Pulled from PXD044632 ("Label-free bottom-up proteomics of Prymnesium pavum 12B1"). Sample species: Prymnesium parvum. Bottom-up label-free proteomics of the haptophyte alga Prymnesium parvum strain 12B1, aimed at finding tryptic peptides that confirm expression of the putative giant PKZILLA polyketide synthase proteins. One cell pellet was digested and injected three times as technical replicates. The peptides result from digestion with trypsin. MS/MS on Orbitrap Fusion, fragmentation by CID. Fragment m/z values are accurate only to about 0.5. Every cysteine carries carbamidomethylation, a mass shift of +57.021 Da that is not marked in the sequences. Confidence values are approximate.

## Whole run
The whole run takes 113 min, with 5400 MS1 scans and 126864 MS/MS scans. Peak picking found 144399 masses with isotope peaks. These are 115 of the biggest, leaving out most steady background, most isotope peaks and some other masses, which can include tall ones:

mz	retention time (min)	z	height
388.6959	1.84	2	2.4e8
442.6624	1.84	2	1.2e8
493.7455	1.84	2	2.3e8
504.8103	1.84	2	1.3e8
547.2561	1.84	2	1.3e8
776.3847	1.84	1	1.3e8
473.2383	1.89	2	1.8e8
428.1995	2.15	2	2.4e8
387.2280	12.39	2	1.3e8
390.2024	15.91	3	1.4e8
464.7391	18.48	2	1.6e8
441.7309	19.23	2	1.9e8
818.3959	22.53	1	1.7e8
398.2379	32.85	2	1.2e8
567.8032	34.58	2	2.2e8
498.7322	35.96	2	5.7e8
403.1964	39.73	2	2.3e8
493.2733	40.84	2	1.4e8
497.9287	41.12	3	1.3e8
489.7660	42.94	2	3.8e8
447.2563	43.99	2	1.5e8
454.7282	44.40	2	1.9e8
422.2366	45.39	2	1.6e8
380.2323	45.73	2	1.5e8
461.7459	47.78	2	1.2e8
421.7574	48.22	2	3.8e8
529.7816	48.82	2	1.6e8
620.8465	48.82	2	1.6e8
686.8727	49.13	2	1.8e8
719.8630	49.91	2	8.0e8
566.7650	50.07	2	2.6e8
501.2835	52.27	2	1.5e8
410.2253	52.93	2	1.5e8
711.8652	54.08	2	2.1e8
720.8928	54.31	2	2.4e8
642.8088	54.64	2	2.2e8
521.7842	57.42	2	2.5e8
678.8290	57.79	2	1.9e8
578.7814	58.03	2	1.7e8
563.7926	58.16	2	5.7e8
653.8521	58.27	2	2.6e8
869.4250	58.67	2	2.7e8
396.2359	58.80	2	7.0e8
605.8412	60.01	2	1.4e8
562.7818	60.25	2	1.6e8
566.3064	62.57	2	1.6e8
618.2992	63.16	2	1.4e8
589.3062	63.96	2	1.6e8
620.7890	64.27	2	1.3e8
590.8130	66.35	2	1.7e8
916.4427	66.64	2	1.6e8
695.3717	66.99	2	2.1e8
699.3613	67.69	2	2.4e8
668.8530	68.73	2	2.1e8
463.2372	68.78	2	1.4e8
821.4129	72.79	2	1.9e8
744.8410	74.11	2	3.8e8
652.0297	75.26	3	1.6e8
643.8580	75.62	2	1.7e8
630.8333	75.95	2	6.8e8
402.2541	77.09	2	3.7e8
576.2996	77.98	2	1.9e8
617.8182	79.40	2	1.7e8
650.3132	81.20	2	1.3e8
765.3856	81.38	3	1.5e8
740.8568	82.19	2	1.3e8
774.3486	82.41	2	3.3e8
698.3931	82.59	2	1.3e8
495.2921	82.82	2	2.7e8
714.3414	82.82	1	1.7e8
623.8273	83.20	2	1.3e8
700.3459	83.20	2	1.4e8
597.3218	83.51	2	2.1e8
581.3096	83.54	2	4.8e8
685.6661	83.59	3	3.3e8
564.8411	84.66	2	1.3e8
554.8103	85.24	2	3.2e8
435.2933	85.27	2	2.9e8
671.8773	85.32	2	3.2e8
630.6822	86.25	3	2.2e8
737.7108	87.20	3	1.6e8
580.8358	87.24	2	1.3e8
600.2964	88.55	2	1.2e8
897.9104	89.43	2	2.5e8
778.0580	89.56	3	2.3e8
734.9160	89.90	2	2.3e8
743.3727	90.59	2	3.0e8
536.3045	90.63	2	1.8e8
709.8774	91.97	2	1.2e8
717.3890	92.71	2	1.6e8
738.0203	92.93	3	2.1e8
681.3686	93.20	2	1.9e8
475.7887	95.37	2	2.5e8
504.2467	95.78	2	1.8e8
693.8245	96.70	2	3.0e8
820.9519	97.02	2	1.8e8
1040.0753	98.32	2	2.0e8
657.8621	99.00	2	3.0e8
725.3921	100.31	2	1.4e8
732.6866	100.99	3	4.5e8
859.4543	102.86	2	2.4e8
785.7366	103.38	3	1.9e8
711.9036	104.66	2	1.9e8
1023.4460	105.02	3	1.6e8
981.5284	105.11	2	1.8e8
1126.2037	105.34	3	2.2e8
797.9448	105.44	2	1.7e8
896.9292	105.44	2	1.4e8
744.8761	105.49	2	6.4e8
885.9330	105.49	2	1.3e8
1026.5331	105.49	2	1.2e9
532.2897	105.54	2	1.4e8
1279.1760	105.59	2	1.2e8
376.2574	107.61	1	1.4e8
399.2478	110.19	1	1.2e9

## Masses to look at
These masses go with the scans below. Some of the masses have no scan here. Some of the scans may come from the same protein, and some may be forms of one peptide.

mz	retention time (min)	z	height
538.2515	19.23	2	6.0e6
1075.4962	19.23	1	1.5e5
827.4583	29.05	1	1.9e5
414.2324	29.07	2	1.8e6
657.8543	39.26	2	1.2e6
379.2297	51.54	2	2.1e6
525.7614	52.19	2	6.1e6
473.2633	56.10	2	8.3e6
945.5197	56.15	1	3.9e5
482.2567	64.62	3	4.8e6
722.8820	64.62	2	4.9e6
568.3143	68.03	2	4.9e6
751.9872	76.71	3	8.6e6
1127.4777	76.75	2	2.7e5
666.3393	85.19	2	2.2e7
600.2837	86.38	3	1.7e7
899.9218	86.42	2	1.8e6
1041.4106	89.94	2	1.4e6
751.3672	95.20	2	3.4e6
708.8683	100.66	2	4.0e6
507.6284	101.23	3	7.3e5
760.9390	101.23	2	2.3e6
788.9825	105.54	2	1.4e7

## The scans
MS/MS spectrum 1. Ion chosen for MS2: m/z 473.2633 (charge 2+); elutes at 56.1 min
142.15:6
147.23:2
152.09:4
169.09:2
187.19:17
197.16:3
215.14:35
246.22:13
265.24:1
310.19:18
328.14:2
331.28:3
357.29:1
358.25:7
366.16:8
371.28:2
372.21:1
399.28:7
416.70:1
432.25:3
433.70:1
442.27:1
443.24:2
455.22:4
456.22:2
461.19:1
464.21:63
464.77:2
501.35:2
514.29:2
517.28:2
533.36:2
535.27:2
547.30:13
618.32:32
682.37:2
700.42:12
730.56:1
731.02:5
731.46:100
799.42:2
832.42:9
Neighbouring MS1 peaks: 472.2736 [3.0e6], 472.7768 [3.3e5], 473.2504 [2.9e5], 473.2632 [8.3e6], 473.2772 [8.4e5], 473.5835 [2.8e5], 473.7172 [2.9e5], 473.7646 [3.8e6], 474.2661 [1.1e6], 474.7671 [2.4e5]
Peptide call: LTLADADVK
Posterior probability: 99%
Other contenders: none
From: Multifunctional fusion protein (AB1Y20_019795, A0AB34JV15)
Annotated peaks: a2 (187.19), b2-H2O (197.16), b2 (215.14), y2 (246.22), b3-H2O (310.19), y7^2+ (366.16), b4 (399.28), y4 (432.25), prec-H2O^2+ (464.21), b5 (514.29), y5 (547.30), y6 (618.32), b7-H2O (682.37), b7 (700.42), y7 (731.46), b8 (799.42), y8 (832.42)

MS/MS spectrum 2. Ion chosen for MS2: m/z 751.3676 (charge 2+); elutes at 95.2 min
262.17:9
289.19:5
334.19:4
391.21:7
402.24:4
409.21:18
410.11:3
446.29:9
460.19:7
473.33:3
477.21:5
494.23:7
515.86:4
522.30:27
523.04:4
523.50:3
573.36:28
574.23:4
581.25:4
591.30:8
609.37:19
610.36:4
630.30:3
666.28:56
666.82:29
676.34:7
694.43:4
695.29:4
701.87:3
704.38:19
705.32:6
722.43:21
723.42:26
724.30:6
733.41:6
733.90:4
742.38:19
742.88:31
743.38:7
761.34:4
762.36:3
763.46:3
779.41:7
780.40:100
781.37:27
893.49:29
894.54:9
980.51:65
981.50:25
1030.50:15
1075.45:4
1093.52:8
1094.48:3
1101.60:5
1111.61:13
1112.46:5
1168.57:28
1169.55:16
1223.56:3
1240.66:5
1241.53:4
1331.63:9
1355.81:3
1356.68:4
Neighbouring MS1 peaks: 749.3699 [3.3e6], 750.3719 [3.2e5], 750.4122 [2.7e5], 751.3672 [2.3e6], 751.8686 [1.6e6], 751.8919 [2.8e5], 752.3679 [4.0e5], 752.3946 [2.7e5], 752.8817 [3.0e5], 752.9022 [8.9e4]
Peptide call: VAYGMSIGNSLFDK
Posterior probability: 99%
Other contenders: none
From: Multifunctional fusion protein (AB1Y20_019795, A0AB34JV15)
Annotated peaks: y2 (262.17), b3 (334.19), y3 (409.21), y3 M+1 (410.11), a5 (494.23), b5 or y4 (522.30), a6 (581.25), y5 or b6 (609.37), y12^2+ (666.28), a7 (694.43), y13^2+ (701.87), b7-H2O (704.38), b7 (722.43), y6 (723.42), y6 M+1 (724.30), prec-H2O^2+ (742.38), b8-H2O (761.34), y7-NH3 (763.46), b8 (779.41), y7 (780.40), y7 M+1 (781.37), y8 or b9 (893.49), y9 (980.51), y9 M+1 (981.50), b11 (1093.52), y10 (1111.61), y10 M+1 (1112.46), y11 (1168.57), y11 M+1 (1169.55), b12-NH3 (1223.56), b12 (1240.66), b12 M+1 (1241.53), y12 (1331.63)

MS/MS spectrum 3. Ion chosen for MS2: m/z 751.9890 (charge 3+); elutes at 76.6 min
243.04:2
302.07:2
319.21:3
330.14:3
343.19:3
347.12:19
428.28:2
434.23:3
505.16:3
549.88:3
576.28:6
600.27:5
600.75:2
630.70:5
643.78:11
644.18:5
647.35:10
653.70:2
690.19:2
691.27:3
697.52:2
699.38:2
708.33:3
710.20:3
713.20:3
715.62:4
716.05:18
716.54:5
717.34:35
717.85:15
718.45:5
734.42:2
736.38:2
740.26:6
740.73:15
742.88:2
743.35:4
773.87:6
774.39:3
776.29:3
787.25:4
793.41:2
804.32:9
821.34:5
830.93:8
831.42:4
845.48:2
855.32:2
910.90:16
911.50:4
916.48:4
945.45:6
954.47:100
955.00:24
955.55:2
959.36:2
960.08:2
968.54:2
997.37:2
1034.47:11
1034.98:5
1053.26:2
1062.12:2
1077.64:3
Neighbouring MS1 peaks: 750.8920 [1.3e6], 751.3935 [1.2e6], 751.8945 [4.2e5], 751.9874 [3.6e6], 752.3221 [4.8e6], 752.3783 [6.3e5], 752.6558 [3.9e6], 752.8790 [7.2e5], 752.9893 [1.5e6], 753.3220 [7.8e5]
Peptide call: WCSCNIFSTQDHAAAACVR
Posterior probability: 99%
Other contenders: none
From: Multifunctional fusion protein (AB1Y20_019795, A0AB34JV15)
Annotated peaks: a2 (319.21), b2 (347.12), y10^2+ (549.88), y5 (576.28), y11^2+ (600.27), y12^2+ (643.78), y6 (647.35), y13^2+ (717.34), y14^2+ (773.87), b13^2+ or b6-NH3 (804.32), b6 (821.34), b16^2+ or y16^2+ (910.90), y17-H2O^2+ (945.45), y17^2+ (954.47), y18^2+ (1034.47)

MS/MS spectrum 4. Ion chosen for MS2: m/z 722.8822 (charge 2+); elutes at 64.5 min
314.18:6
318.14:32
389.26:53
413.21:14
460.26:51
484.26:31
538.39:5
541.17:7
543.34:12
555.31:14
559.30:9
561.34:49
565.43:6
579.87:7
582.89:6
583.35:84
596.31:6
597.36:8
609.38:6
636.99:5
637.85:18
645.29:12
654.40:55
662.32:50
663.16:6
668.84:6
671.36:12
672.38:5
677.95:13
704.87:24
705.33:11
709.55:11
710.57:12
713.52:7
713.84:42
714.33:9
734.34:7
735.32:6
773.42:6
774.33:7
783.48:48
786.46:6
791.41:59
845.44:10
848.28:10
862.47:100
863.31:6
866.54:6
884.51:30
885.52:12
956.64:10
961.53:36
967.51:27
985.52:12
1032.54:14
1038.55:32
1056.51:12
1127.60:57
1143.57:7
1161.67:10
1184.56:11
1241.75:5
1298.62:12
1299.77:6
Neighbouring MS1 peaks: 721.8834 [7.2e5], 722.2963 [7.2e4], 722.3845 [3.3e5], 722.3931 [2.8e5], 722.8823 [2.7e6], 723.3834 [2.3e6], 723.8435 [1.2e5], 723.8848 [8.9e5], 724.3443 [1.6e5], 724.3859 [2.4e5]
Peptide call: AVLEAVAETTAAGNK
Posterior probability: 99%
Other contenders: none
From: Multifunctional fusion protein (AB1Y20_019795, A0AB34JV15)
Annotated peaks: y3 (318.14), y4 (389.26), b4 (413.21), y5 (460.26), b5 (484.26), y6-H2O (543.34), a6 (555.31), y6 (561.34), b6-H2O (565.43), b6 (583.35), y13^2+ (637.85), y7-NH3 (645.29), b7 (654.40), y7 (662.32), y7 M+1 (663.16), prec-H2O^2+ (713.84), y8-H2O (773.42), y8-NH3 (774.33), b8 (783.48), y8 (791.41), y9-NH3 (845.44), y9 (862.47), y9 M+1 (863.31), b9-H2O (866.54), b9 (884.51), b9 M+1 (885.52), y10 (961.53), b10-H2O (967.51), b10 (985.52), y11 (1032.54), b11-H2O (1038.55), b11 (1056.51), b12 (1127.60), y12-H2O (1143.57), y12 (1161.67), b13 (1184.56), b14 (1298.62), b14 M+1 (1299.77)

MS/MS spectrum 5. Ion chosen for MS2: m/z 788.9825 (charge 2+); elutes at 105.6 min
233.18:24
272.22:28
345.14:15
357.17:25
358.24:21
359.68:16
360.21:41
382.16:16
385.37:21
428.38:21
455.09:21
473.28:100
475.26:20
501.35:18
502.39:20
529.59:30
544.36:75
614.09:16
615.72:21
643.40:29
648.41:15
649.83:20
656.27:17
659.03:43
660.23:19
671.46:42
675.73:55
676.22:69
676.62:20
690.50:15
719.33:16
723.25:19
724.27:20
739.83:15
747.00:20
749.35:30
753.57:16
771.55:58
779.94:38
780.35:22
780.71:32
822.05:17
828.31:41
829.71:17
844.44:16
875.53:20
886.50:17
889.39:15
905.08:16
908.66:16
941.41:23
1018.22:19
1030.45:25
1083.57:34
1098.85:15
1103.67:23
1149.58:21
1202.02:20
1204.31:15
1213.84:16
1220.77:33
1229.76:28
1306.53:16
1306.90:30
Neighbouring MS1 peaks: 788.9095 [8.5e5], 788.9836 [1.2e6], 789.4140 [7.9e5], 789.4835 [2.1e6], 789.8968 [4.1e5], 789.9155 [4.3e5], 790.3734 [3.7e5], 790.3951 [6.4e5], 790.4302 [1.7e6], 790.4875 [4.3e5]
Peptide call: LLPGIAALDAITAPLK
Posterior probability: 90%
Other contenders: none
From: Multifunctional fusion protein (AB1Y20_019795, A0AB34JV15)
Annotated peaks: y3 (357.17), y4 (428.38), y14^2+ (676.22), b8 (749.35), prec-H2O^2+ (779.94), y8 (828.31), y9 (941.41), b11-H2O (1030.45), y11 (1083.57), b12 (1149.58), b13 (1220.77)

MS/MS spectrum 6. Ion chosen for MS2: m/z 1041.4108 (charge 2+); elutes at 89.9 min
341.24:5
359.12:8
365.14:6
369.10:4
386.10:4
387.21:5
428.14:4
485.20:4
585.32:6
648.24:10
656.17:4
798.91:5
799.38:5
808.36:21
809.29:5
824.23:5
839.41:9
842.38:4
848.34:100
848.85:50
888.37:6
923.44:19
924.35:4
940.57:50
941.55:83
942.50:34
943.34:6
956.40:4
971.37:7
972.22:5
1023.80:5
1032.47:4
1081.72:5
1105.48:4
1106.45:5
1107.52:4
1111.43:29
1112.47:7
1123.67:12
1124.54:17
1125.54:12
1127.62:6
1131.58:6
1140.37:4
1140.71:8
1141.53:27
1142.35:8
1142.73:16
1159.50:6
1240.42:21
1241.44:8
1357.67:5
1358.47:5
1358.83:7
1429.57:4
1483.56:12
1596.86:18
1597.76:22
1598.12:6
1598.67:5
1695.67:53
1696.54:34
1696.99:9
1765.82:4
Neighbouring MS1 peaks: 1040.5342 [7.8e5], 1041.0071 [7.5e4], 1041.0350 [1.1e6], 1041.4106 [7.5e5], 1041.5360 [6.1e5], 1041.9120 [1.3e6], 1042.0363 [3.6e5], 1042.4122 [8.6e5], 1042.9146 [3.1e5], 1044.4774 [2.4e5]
Peptide call: ESGIPDGWEGMDCGPESMK
Posterior probability: 99%
Other contenders: none
From: Multifunctional fusion protein (AB1Y20_019795, A0AB34JV15)
Annotated peaks: a4 (359.12), y3 (365.14), b4-H2O (369.10), b4 (387.21), y6 (648.24), b7 (656.17), y7 (808.36), y7 M+1 (809.29), b8-H2O (824.23), y15-H2O^2+ (839.41), b8 (842.38), y15^2+ (848.34), y8 (923.44), y8 M+1 (924.35), b9 (971.37), b9 M+1 (972.22), prec-H2O^2+ (1032.47), y10 (1111.43), y10 M+1 (1112.47), a11 (1131.58), b11-H2O (1141.53), b11-H2O M+1 (1142.35), b11 (1159.50), y11 (1240.42), y11 M+1 (1241.44), y13 (1483.56), y15 (1695.67), y15 M+1 (1696.54)

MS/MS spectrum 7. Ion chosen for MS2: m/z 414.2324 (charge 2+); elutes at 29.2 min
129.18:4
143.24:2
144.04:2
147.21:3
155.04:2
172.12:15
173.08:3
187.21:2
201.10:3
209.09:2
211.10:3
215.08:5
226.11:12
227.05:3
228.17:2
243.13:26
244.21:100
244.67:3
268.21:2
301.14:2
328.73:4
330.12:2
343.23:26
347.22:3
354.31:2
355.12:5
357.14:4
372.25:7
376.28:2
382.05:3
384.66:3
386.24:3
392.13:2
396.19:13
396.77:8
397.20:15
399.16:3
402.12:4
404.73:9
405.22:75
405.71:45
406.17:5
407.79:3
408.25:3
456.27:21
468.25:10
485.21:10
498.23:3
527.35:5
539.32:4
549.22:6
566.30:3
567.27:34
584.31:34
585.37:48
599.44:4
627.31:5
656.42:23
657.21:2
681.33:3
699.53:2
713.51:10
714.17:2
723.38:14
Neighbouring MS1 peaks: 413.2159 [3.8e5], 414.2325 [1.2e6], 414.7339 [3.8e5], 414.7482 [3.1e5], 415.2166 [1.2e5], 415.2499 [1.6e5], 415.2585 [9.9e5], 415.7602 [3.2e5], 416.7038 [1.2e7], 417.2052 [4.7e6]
Peptide call: NGAELVPK
Posterior probability: 99%
Other contenders: none
From: Multifunctional fusion protein (AB1Y20_019795, A0AB34JV15)
Annotated peaks: y1-H2O (129.18), a2 (144.04), y1 (147.21), b2-NH3 (155.04), b2 (172.12), a3 (215.08), b3-NH3 (226.11), b3 (243.13), y2 (244.21), y6^2+ (328.73), y3 (343.23), b4-NH3 (355.12), b4 (372.25), prec-H2O^2+ (405.22), y4 (456.27), b5-NH3 (468.25), b5 (485.21), b6-H2O (566.30), b6-NH3 (567.27), b6 (584.31), y5 (585.37), y6 (656.42), b7 (681.33), y7 (713.51)

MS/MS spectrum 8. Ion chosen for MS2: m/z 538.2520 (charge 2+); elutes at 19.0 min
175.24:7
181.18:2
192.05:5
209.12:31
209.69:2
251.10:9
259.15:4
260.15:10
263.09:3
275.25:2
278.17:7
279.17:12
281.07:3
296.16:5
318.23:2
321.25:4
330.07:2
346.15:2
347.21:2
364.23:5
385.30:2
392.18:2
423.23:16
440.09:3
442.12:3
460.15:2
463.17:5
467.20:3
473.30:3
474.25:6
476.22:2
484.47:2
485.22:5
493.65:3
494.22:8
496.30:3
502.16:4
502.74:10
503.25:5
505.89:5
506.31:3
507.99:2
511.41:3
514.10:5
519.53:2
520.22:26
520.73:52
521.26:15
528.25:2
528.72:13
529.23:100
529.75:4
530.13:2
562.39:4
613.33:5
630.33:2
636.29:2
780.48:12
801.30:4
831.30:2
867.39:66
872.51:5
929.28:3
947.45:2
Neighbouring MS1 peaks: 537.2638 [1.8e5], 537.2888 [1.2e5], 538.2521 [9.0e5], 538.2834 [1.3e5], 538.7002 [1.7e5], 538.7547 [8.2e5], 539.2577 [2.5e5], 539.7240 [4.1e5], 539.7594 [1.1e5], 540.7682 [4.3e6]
Peptide call: AHSSMVGMAGK
Posterior probability: 99%
Other contenders: none
From: Multifunctional fusion protein (AB1Y20_019795, A0AB34JV15)
Annotated peaks: a2 (181.18), b2 (209.12), y3 (275.25), b3-H2O (278.17), b3-NH3 (279.17), b3 (296.16), y5 (463.17), b5-H2O (496.30), y10^2+ (502.74), b5 (514.10), prec-H2O^2+ (529.23), y6 (562.39), b6 (613.33), y8 (780.48), b8 (801.30), y9 (867.39), b9 (872.51), b10 (929.28)

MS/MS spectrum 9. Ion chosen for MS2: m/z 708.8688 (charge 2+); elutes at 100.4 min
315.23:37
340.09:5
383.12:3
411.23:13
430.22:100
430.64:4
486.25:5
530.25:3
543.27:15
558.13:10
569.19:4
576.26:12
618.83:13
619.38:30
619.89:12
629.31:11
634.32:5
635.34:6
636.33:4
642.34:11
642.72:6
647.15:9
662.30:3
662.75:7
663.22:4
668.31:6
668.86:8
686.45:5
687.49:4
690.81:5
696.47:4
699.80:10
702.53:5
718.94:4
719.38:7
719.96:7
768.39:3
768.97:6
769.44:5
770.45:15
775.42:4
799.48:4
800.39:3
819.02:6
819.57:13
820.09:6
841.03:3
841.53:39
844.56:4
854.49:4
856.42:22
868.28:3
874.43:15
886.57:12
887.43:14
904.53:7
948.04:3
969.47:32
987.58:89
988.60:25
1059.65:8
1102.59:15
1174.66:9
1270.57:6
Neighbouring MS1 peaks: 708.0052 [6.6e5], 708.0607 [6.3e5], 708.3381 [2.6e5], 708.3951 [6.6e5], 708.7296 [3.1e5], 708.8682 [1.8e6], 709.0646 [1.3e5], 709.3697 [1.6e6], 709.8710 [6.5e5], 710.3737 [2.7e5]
Peptide call: ELDAFAQVLDPAK
Posterior probability: 99%
Other contenders: none
From: Multifunctional fusion protein (AB1Y20_019795, A0AB34JV15)
Annotated peaks: y3 (315.23), b3-H2O (340.09), b4-H2O (411.23), y4 (430.22), y5 (543.27), b5-H2O (558.13), b5 (576.26), b6-H2O (629.31), y6 (642.34), prec-H2O^2+ (699.80), y7 (770.45), b7 (775.42), y8 (841.53), b8-H2O (856.42), b8 (874.43), b9-H2O (969.47), b9 (987.58), y9 (988.60), y10 (1059.65), b10 (1102.59), y11 (1174.66), b12 (1270.57)

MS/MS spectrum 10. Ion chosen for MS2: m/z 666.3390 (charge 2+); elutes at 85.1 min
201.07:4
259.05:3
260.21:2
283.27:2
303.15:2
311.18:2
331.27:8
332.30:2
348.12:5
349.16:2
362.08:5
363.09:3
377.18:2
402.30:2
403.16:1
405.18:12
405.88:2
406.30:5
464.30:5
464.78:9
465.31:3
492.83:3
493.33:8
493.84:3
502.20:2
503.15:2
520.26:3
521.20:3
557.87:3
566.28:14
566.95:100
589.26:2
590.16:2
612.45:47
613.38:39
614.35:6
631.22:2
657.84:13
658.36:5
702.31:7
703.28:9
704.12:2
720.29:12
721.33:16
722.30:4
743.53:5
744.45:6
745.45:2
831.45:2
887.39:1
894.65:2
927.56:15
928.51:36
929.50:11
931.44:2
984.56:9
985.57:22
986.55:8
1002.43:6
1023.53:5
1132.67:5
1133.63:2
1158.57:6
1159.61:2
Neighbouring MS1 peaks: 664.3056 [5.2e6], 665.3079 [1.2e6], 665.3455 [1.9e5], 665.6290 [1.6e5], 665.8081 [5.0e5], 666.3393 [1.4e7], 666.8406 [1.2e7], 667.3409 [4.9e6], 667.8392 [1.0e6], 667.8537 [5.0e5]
Peptide call: AEFGPSMPLAGVR
Posterior probability: 99%
Other contenders: none
From: Multifunctional fusion protein (AB1Y20_019795, A0AB34JV15)
Annotated peaks: b2 (201.07), y3 (331.27), b3 (348.12), a4 (377.18), y4 (402.30), b4 (405.18), y9^2+ (464.30), y10^2+ (492.83), y11^2+ (566.28), b6 (589.26), y6 (612.45), b7-H2O (702.31), b7-NH3 (703.28), b7-NH3 M+1 (704.12), b7 (720.29), y7 (743.53), y9 (927.56), y10 (984.56)

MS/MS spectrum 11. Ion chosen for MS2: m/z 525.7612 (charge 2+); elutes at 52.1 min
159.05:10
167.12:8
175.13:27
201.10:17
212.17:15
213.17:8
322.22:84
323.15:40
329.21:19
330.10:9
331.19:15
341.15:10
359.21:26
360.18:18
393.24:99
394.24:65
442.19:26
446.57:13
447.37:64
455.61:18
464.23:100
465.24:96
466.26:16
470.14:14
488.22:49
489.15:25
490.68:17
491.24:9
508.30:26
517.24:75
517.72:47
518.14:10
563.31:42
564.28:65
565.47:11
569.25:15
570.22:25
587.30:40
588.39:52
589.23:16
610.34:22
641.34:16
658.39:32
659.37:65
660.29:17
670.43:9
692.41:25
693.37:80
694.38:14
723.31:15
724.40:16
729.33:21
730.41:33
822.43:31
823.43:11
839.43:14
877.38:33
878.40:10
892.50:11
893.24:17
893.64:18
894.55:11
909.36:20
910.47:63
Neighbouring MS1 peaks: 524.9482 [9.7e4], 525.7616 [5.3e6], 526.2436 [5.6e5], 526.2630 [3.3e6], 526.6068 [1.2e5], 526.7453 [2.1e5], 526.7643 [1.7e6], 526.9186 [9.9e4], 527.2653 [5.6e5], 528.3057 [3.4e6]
Peptide call: ASAEEVAAFR
Posterior probability: 99%
Other contenders: none
From: Multifunctional fusion protein (AB1Y20_019795, A0AB34JV15)
Annotated peaks: b2 (159.05), y1 (175.13), b3-H2O (212.17), y2 (322.22), a4 (331.19), b4-H2O (341.15), b4 (359.21), y3 (393.24), y4 (464.23), b5-H2O (470.14), b5 (488.22), prec-NH3^2+ (517.72), y5 (563.31), b6-H2O (569.25), b6 (587.30), b7 (658.39), y6 (692.41), b8 (729.33), y8 (892.50)

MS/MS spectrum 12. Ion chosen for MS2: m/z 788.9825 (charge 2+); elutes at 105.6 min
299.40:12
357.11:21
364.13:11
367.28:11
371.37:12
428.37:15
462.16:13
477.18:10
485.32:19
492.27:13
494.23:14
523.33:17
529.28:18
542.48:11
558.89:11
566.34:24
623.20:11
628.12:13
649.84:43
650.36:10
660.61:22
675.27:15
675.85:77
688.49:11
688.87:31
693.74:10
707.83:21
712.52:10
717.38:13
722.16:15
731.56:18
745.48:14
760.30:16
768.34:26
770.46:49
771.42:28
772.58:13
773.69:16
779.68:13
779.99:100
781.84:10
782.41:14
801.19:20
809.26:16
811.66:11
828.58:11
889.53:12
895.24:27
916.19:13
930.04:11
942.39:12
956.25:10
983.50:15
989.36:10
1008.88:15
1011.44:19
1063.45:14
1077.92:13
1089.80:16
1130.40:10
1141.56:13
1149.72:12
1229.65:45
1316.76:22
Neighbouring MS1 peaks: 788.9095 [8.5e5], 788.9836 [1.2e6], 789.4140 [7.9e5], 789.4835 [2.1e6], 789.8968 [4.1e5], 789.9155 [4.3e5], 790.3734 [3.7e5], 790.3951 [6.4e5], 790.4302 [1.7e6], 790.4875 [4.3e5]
Same precursor as scan 5 and at about the same time. Recurring here: that scan's b12, y3, y4, y8 and y14^2+.
Peptide call: LLPGIAALDAITAPLK
Posterior probability: 90%
Other contenders: none
From: Multifunctional fusion protein (AB1Y20_019795, A0AB34JV15)
Annotated peaks: y3 (357.11), y4 (428.37), b5 (494.23), y5 (529.28), y11^2+ (542.48), y14^2+ (675.85), prec-H2O^2+ (779.99), y8 (828.58), b12 (1149.72)

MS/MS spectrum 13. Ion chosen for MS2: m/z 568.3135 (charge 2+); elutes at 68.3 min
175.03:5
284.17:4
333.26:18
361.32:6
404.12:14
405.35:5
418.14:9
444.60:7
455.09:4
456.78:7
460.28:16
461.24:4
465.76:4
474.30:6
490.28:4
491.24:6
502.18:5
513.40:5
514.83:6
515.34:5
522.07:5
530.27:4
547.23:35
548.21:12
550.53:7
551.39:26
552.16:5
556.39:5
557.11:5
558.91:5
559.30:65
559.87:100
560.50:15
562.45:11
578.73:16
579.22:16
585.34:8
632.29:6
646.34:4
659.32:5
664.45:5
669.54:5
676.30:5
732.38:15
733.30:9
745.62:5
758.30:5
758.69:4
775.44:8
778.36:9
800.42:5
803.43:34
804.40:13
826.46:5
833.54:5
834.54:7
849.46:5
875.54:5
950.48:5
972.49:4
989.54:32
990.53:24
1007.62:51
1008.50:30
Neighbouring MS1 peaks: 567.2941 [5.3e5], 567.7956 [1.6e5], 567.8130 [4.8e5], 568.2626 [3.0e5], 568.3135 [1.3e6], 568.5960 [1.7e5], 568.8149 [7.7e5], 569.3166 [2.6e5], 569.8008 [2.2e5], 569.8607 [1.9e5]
Peptide call: KGTANIFAWK
Posterior probability: 99%
Other contenders: none
From: Multifunctional fusion protein (AB1Y20_019795, A0AB34JV15)
Annotated peaks: y2 (333.26), y3 (404.12), y4 (551.39), prec-H2O^2+ (559.30), b6 (585.34), y5 (664.45), b7 (732.38), y6 (778.36), b8 (803.43), b8 M+1 (804.40), y7 (849.46), y8 (950.48), b9-NH3 (972.49), b9 (989.54), b9 M+1 (990.53), y9 (1007.62), y9 M+1 (1008.50)

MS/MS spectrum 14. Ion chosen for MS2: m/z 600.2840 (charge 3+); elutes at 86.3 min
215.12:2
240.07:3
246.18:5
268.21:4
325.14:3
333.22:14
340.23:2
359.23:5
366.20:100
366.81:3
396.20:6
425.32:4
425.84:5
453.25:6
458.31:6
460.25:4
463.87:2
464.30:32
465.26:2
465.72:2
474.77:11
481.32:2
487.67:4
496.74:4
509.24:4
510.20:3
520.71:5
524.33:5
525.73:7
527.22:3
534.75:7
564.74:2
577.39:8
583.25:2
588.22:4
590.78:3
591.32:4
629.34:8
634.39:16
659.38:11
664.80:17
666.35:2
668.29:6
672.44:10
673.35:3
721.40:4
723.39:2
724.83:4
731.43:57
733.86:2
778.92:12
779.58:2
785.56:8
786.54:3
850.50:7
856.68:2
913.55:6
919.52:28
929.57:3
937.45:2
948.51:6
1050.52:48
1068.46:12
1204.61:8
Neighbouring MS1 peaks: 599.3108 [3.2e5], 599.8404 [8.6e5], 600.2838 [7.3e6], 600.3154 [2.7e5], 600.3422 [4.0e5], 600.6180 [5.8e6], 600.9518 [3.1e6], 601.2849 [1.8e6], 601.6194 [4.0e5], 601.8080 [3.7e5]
Peptide call: ELDLAEHEMPGLMSAR
Posterior probability: 99%
Other contenders: none
From: a variant or close relative of Multifunctional fusion protein (AB1Y20_019795, A0AB34JV15)
Annotated peaks: y2 (246.18), y3 (333.22), b3-H2O (340.23), y7^2+ (366.20), b4-H2O (453.25), y4 (464.30), y4 M+1 (465.26), b5-H2O (524.33), b9^2+ (534.75), y10^2+ (564.74), y5 (577.39), b10^2+ (583.25), y11^2+ (629.34), y6 (634.39), b12-H2O^2+ (659.38), y12^2+ (664.80), b12^2+ (668.29), y13^2+ (721.40), y7 (731.43), b13^2+ (733.86), y14^2+ (778.92), b8-H2O (919.52), b8 (937.45), b9-H2O (1050.52), b9 (1068.46), b11-H2O (1204.61)

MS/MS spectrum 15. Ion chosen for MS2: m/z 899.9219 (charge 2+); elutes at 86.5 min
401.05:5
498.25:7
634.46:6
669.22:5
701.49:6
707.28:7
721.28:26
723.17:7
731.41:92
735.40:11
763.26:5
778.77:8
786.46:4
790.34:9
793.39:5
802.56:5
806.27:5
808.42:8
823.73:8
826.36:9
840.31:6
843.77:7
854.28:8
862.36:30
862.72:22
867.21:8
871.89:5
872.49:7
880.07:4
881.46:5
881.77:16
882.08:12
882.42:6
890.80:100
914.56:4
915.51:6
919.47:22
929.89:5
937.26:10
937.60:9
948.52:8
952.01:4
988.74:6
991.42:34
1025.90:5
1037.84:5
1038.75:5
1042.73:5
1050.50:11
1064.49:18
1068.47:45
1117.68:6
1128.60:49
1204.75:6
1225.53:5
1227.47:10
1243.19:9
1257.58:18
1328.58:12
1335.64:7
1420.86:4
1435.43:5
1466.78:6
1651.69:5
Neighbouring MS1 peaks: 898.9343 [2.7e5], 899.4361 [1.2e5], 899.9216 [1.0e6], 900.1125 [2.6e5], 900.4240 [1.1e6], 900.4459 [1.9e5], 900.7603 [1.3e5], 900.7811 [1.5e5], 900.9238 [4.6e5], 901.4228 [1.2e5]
Same neutral mass as scan 14, at another charge and at about the same time. Shared peaks include that scan's b8, b9, y6, y7, y13^2+ and y14^2+.
Peptide call: ELDLAEHEMPGLMSAR
Posterior probability: 85%
Other contenders: ELDLAEHEMPGLM[Oxidation]AAR (prob. 10%)
From: a variant or close relative of Multifunctional fusion protein (AB1Y20_019795, A0AB34JV15)
Annotated peaks (first sequence): y6 (634.46), y13^2+ (721.28), y7 (731.41), y14^2+ (778.77), b7-H2O (790.34), b7 (808.42), y15-H2O^2+ (826.36), y8 (862.36), prec-H2O^2+ (890.80), b8-H2O (919.47), b8 (937.26), y9 (991.42), b9-H2O (1050.50), b9 (1068.47), y10 (1128.60), y11 (1257.58), y12 (1328.58), b12 (1335.64), b13 (1466.78), y15-H2O (1651.69)

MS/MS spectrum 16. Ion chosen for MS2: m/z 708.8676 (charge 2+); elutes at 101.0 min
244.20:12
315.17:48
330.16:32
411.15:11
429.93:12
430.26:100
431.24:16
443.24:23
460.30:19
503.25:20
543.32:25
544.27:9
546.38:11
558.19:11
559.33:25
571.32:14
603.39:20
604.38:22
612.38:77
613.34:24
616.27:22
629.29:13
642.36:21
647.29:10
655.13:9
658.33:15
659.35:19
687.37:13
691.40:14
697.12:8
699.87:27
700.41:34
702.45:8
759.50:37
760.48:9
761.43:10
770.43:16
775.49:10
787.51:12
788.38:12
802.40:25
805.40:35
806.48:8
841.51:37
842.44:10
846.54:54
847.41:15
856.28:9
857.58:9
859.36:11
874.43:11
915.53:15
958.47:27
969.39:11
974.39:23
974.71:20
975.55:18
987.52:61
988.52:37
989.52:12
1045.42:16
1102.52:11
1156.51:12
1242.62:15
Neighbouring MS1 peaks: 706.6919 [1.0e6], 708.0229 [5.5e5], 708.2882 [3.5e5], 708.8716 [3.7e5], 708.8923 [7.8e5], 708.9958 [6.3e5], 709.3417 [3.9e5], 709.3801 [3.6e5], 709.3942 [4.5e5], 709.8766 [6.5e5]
Same precursor as scan 9. Shared peaks include that scan's b10, y3, y4, y5, y6, y7, y8 and y9.
Peptide call: ELDAFAQVLDPAK
Posterior probability: 99%
Other contenders: none
From: Multifunctional fusion protein (AB1Y20_019795, A0AB34JV15)
Annotated peaks: y3 (315.17), a3 (330.16), b4-H2O (411.15), y4 (430.26), y4 M+1 (431.24), y5 (543.32), y5 M+1 (544.27), b5-H2O (558.19), b6-H2O (629.29), y6 (642.36), b6 (647.29), prec-H2O^2+ (699.87), y7 (770.43), b7 (775.49), y8 (841.51), y8 M+1 (842.44), b8 (874.43), b9 (987.52), y9 (988.52), y9 M+1 (989.52), b10 (1102.52), a12 (1242.62)

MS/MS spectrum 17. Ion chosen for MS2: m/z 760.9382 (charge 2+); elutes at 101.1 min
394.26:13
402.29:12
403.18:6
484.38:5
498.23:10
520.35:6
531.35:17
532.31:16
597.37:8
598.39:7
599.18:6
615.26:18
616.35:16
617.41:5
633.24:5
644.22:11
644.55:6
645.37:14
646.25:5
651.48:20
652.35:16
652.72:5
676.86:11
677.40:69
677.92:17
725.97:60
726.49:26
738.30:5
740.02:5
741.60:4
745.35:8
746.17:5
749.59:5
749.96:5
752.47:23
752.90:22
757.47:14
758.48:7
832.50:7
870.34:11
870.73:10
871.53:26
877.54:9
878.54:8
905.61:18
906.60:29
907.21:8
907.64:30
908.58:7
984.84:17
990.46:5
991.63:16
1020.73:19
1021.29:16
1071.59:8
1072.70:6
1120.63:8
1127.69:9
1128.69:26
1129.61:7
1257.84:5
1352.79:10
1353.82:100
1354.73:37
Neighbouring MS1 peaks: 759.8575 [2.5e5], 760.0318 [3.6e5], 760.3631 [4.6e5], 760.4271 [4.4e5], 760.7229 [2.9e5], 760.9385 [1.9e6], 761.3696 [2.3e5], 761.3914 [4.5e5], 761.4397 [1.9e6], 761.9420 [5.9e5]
Peptide call: APPQGSIILLENLR
Posterior probability: 90%
Other contenders: none
From: Multifunctional fusion protein (AB1Y20_019795, A0AB34JV15)
Annotated peaks: b4 (394.26), y3 (402.29), b6-H2O (520.35), y4 (531.35), b7-H2O (633.24), y5 (644.22), b7 (651.48), y12^2+ (676.86), y6 (757.47), y6 M+1 (758.48), y7 (870.34), b9 (877.54), b10 (990.46), y10 (1127.69), y12 (1352.79)

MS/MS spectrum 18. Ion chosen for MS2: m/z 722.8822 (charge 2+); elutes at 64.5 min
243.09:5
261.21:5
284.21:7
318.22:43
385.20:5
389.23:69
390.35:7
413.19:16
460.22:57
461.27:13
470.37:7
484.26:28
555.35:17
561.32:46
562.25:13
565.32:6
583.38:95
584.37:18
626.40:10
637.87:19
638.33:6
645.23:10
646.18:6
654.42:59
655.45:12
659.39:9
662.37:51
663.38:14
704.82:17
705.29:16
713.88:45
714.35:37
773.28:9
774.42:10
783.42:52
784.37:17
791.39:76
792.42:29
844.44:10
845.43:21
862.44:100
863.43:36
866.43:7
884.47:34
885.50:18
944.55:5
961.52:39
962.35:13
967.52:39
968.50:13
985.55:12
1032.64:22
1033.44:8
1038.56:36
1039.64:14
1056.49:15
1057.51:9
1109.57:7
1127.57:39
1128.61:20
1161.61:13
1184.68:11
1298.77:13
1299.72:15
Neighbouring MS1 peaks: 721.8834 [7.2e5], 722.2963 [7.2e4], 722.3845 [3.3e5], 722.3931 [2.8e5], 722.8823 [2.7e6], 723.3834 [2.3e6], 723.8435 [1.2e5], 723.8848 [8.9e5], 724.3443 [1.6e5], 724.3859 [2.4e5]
Same precursor as scan 4 and at about the same time. Shared peaks include scan 4's y6, y7, y8, y9, y10, y11, y12 and y13^2+.
Peptide call: AVLEAVAETTAAGNK
Posterior probability: 99%
Other contenders: none
From: Multifunctional fusion protein (AB1Y20_019795, A0AB34JV15)
Annotated peaks: y2-H2O (243.09), y2 (261.21), b3 (284.21), y3 (318.22), a4 (385.20), y4 (389.23), y4 M+1 (390.35), b4 (413.19), y5 (460.22), y5 M+1 (461.27), b5 (484.26), a6 (555.35), y6 (561.32), y6 M+1 (562.25), b6-H2O (565.32), b6 (583.38), b6 M+1 (584.37), a7 (626.40), y13^2+ (637.87), b7 (654.42), b7 M+1 (655.45), y7 (662.37), y7 M+1 (663.38), prec-H2O^2+ (713.88), y8-NH3 (774.42), b8 (783.42), b8 M+1 (784.37), y8 (791.39), y8 M+1 (792.42), y9-H2O (844.44), y9-NH3 (845.43), y9 (862.44), y9 M+1 (863.43), b9-H2O (866.43), b9 (884.47), b9 M+1 (885.50), y10-NH3 (944.55), y10 (961.52), y10 M+1 (962.35), b10-H2O (967.52), b10-H2O M+1 (968.50), b10 (985.55), y11 (1032.64), b11-H2O (1038.56), b11-H2O M+1 (1039.64), b11 (1056.49), b11 M+1 (1057.51), b12-H2O (1109.57), b12 (1127.57), b12 M+1 (1128.61), y12 (1161.61), b13 (1184.68), b14 (1298.77)

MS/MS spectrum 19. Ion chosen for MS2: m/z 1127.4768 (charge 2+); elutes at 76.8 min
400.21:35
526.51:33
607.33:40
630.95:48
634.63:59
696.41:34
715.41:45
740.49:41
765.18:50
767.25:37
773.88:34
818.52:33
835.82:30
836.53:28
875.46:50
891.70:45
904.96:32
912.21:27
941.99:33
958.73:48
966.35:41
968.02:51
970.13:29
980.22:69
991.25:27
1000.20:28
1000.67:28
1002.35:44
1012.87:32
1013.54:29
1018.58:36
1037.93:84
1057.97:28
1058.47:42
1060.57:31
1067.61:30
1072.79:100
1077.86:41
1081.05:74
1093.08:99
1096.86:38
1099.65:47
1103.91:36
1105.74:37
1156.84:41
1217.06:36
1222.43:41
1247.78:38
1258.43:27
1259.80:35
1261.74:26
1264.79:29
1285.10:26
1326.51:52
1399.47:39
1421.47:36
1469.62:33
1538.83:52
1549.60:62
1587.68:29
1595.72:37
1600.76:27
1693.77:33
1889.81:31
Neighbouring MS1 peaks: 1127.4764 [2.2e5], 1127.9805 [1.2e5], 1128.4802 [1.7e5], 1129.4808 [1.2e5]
Peptide call: WCSCNIFSTQDHAAAACVR
Posterior probability: 90%
Other contenders: none
From: Multifunctional fusion protein (AB1Y20_019795, A0AB34JV15)
Annotated peaks: y14^2+ (773.88), b15^2+ (875.46), b17^2+ (991.25), b11 (1399.47)

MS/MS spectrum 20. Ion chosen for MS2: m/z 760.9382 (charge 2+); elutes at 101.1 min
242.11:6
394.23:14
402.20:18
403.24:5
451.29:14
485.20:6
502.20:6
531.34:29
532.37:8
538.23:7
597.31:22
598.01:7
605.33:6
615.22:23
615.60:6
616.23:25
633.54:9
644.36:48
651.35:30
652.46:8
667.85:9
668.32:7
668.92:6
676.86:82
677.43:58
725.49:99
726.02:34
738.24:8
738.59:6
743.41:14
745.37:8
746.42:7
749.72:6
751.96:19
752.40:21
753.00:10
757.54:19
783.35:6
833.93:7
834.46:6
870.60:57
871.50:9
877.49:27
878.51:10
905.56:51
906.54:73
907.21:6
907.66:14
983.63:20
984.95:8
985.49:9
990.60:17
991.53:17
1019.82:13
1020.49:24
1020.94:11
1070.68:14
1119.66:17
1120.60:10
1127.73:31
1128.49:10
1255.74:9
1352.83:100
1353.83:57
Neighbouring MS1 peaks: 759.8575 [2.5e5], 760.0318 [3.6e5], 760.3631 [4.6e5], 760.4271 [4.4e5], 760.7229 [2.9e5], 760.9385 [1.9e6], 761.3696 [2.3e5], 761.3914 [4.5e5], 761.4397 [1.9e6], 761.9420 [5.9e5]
Same precursor as scan 17 and at about the same time. Shared peaks include that scan's y3, y4, y5, y6, y7, y10, y12 and y12^2+.
Peptide call: APPQGSIILLENLR
Posterior probability: 99%
Other contenders: none
From: Multifunctional fusion protein (AB1Y20_019795, A0AB34JV15)
Annotated peaks: b4 (394.23), y3 (402.20), y3 M+1 (403.24), b5 (451.29), y4 (531.34), y4 M+1 (532.37), b6 (538.23), y5 (644.36), b7 (651.35), b7 M+1 (652.46), y12-H2O^2+ (667.85), y12^2+ (676.86), y13^2+ (725.49), prec-H2O^2+ (751.96), y6 (757.54), y7 (870.60), y7 M+1 (871.50), b9 (877.49), b9 M+1 (878.51), y8 (983.63), b10 (990.60), y9 (1070.68), b11 (1119.66), b11 M+1 (1120.60), y10 (1127.73), y11 (1255.74), y12 (1352.83), y12 M+1 (1353.83)

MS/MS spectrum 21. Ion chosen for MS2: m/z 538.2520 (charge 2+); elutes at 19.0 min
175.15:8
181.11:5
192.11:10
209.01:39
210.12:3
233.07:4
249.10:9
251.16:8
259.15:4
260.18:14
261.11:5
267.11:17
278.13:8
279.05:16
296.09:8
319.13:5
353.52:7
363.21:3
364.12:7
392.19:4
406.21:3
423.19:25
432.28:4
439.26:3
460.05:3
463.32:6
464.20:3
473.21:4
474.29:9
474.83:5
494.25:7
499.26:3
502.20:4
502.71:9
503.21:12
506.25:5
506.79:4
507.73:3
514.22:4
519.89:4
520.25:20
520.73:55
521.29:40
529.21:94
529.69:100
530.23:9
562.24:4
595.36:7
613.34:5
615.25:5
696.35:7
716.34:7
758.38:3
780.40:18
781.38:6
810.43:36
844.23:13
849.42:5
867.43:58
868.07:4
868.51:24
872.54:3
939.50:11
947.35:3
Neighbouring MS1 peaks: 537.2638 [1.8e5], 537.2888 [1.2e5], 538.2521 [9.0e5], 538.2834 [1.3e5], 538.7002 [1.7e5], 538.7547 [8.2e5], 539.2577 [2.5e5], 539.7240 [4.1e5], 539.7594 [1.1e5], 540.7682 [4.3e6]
The same precursor as scan 8 and at about the same time. Recurring here: that scan's b5, b6, b9, y5, y6, y8, y9 and y10^2+.
Peptide call: AHSSMVGMAGK
Posterior probability: 99%
Other contenders: none
From: Multifunctional fusion protein (AB1Y20_019795, A0AB34JV15)
Annotated peaks: a2 (181.11), b2 (209.01), b3-H2O (278.13), b3 (296.09), y4 (406.21), y5 (463.32), y10^2+ (503.21), b5 (514.22), prec-H2O^2+ (529.69), y6 (562.24), b6-H2O (595.36), b6 (613.34), y8 (780.40), y8 M+1 (781.38), y9-H2O (849.42), y9 (867.43), b9 (872.54)

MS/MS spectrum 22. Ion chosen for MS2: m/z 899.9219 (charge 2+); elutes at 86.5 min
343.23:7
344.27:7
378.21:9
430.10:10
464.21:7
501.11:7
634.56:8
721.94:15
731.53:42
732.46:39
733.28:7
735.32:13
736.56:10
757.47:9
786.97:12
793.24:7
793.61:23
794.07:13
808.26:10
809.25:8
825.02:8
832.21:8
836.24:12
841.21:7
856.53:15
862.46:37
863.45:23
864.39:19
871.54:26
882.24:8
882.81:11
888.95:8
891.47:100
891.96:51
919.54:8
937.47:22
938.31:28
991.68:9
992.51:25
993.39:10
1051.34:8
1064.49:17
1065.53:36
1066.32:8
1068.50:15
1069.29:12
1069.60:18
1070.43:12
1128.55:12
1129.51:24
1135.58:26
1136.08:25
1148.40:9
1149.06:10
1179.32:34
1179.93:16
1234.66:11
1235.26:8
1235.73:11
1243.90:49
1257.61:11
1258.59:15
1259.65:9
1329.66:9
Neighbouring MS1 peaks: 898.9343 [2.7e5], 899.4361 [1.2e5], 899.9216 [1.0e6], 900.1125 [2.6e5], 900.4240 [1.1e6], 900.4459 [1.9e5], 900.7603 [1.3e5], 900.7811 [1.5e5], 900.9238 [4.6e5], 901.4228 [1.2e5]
Same precursor as scan 15 and at about the same time. Shared peaks include scan 15's b8, b9, y6, y7, y8, y9, y10 and y11.
Peptide call: ELDLAEHEMPGLMSAR
Posterior probability: 65%
Other contenders: ELDLAEHEMPGLM[Oxidation]AAR (prob. 25%)
From: a variant or close relative of Multifunctional fusion protein (AB1Y20_019795, A0AB34JV15), if the peptide is right
Annotated peaks (first sequence): y4 (464.21), y6 (634.56), y7 (731.53), b7 (808.26), y8 (862.46), y8 M+1 (863.45), b8-H2O (919.54), b8 (937.47), y9 (991.68), b9 (1068.50), y10 (1128.55), y11 (1257.61)

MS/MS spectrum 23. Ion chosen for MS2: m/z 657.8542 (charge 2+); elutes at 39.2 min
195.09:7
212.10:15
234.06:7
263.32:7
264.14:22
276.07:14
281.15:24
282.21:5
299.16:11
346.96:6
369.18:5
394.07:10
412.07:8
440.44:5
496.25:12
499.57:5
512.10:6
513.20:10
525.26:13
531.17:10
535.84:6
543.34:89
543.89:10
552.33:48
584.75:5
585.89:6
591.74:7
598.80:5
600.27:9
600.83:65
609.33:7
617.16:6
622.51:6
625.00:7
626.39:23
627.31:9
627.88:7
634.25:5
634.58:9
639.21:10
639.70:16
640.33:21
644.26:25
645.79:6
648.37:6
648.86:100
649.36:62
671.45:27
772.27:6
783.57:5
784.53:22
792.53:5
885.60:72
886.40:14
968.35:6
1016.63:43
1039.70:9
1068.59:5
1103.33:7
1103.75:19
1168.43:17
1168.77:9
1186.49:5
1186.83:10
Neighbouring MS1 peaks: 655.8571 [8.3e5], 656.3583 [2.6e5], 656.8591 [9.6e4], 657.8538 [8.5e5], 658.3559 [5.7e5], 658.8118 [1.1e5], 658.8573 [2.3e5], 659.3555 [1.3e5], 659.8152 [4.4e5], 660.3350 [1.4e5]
Peptide call: NPSMTLKPVAEK
Posterior probability: 99%
Other contenders: none
From: Multifunctional fusion protein (AB1Y20_019795, A0AB34JV15)
Annotated peaks: b2-NH3 (195.09), b2 (212.10), y2 (276.07), b3-H2O (281.15), b3 (299.16), b4-H2O (412.07), b5-H2O (513.20), y5-H2O (525.26), b5 (531.17), y5 (543.34), y10^2+ (552.33), y11^2+ (600.83), b6-H2O (626.39), b6 (644.26), prec-H2O^2+ (648.86), y6 (671.45), y7 (784.53), y8 (885.60), y8 M+1 (886.40), y9 (1016.63), b10 (1039.70), y10 (1103.75), b11 (1168.77)

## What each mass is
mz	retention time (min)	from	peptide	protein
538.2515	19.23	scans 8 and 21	AHSSMVGMAGK	Multifunctional fusion protein (A0AB34JV15)
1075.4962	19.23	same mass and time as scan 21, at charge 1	AHSSMVGMAGK	Multifunctional fusion protein (A0AB34JV15)
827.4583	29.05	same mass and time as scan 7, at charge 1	NGAELVPK	Multifunctional fusion protein (A0AB34JV15)
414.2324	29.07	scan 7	NGAELVPK	Multifunctional fusion protein (A0AB34JV15)
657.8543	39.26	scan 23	NPSMTLKPVAEK	Multifunctional fusion protein (A0AB34JV15)
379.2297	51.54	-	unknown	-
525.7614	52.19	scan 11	ASAEEVAAFR	Multifunctional fusion protein (A0AB34JV15)
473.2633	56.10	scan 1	LTLADADVK	Multifunctional fusion protein (A0AB34JV15)
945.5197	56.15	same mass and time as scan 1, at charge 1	LTLADADVK	Multifunctional fusion protein (A0AB34JV15)
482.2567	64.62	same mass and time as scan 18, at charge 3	AVLEAVAETTAAGNK	Multifunctional fusion protein (A0AB34JV15)
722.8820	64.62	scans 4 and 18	AVLEAVAETTAAGNK	Multifunctional fusion protein (A0AB34JV15)
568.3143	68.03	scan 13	KGTANIFAWK	Multifunctional fusion protein (A0AB34JV15)
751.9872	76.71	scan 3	WCSCNIFSTQDHAAAACVR	Multifunctional fusion protein (A0AB34JV15)
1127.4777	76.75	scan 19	WCSCNIFSTQDHAAAACVR	Multifunctional fusion protein (A0AB34JV15)
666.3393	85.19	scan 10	AEFGPSMPLAGVR	Multifunctional fusion protein (A0AB34JV15)
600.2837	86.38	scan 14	ELDLAEHEMPGLMSAR	a variant or close relative of Multifunctional fusion protein (A0AB34JV15)
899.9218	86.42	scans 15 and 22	ELDLAEHEMPGLMSAR	a variant or close relative of Multifunctional fusion protein (A0AB34JV15)
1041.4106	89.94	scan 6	ESGIPDGWEGMDCGPESMK	Multifunctional fusion protein (A0AB34JV15)
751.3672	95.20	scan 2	VAYGMSIGNSLFDK	Multifunctional fusion protein (A0AB34JV15)
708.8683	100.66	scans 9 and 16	ELDAFAQVLDPAK	Multifunctional fusion protein (A0AB34JV15)
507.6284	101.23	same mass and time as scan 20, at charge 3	APPQGSIILLENLR	Multifunctional fusion protein (A0AB34JV15)
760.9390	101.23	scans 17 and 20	APPQGSIILLENLR	Multifunctional fusion protein (A0AB34JV15)
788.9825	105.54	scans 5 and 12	LLPGIAALDAITAPLK	Multifunctional fusion protein (A0AB34JV15)

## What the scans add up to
- Scans 1, 2, 3, 4, 5, 6, 7, 8, 9, 10, 11, 12, 13, 14, 15, 16, 17, 18, 19, 20, 21 and 23: 15 peptides of Multifunctional fusion protein (AB1Y20_019795, A0AB34JV15) or of its close relatives. Scan 22 may belong here too.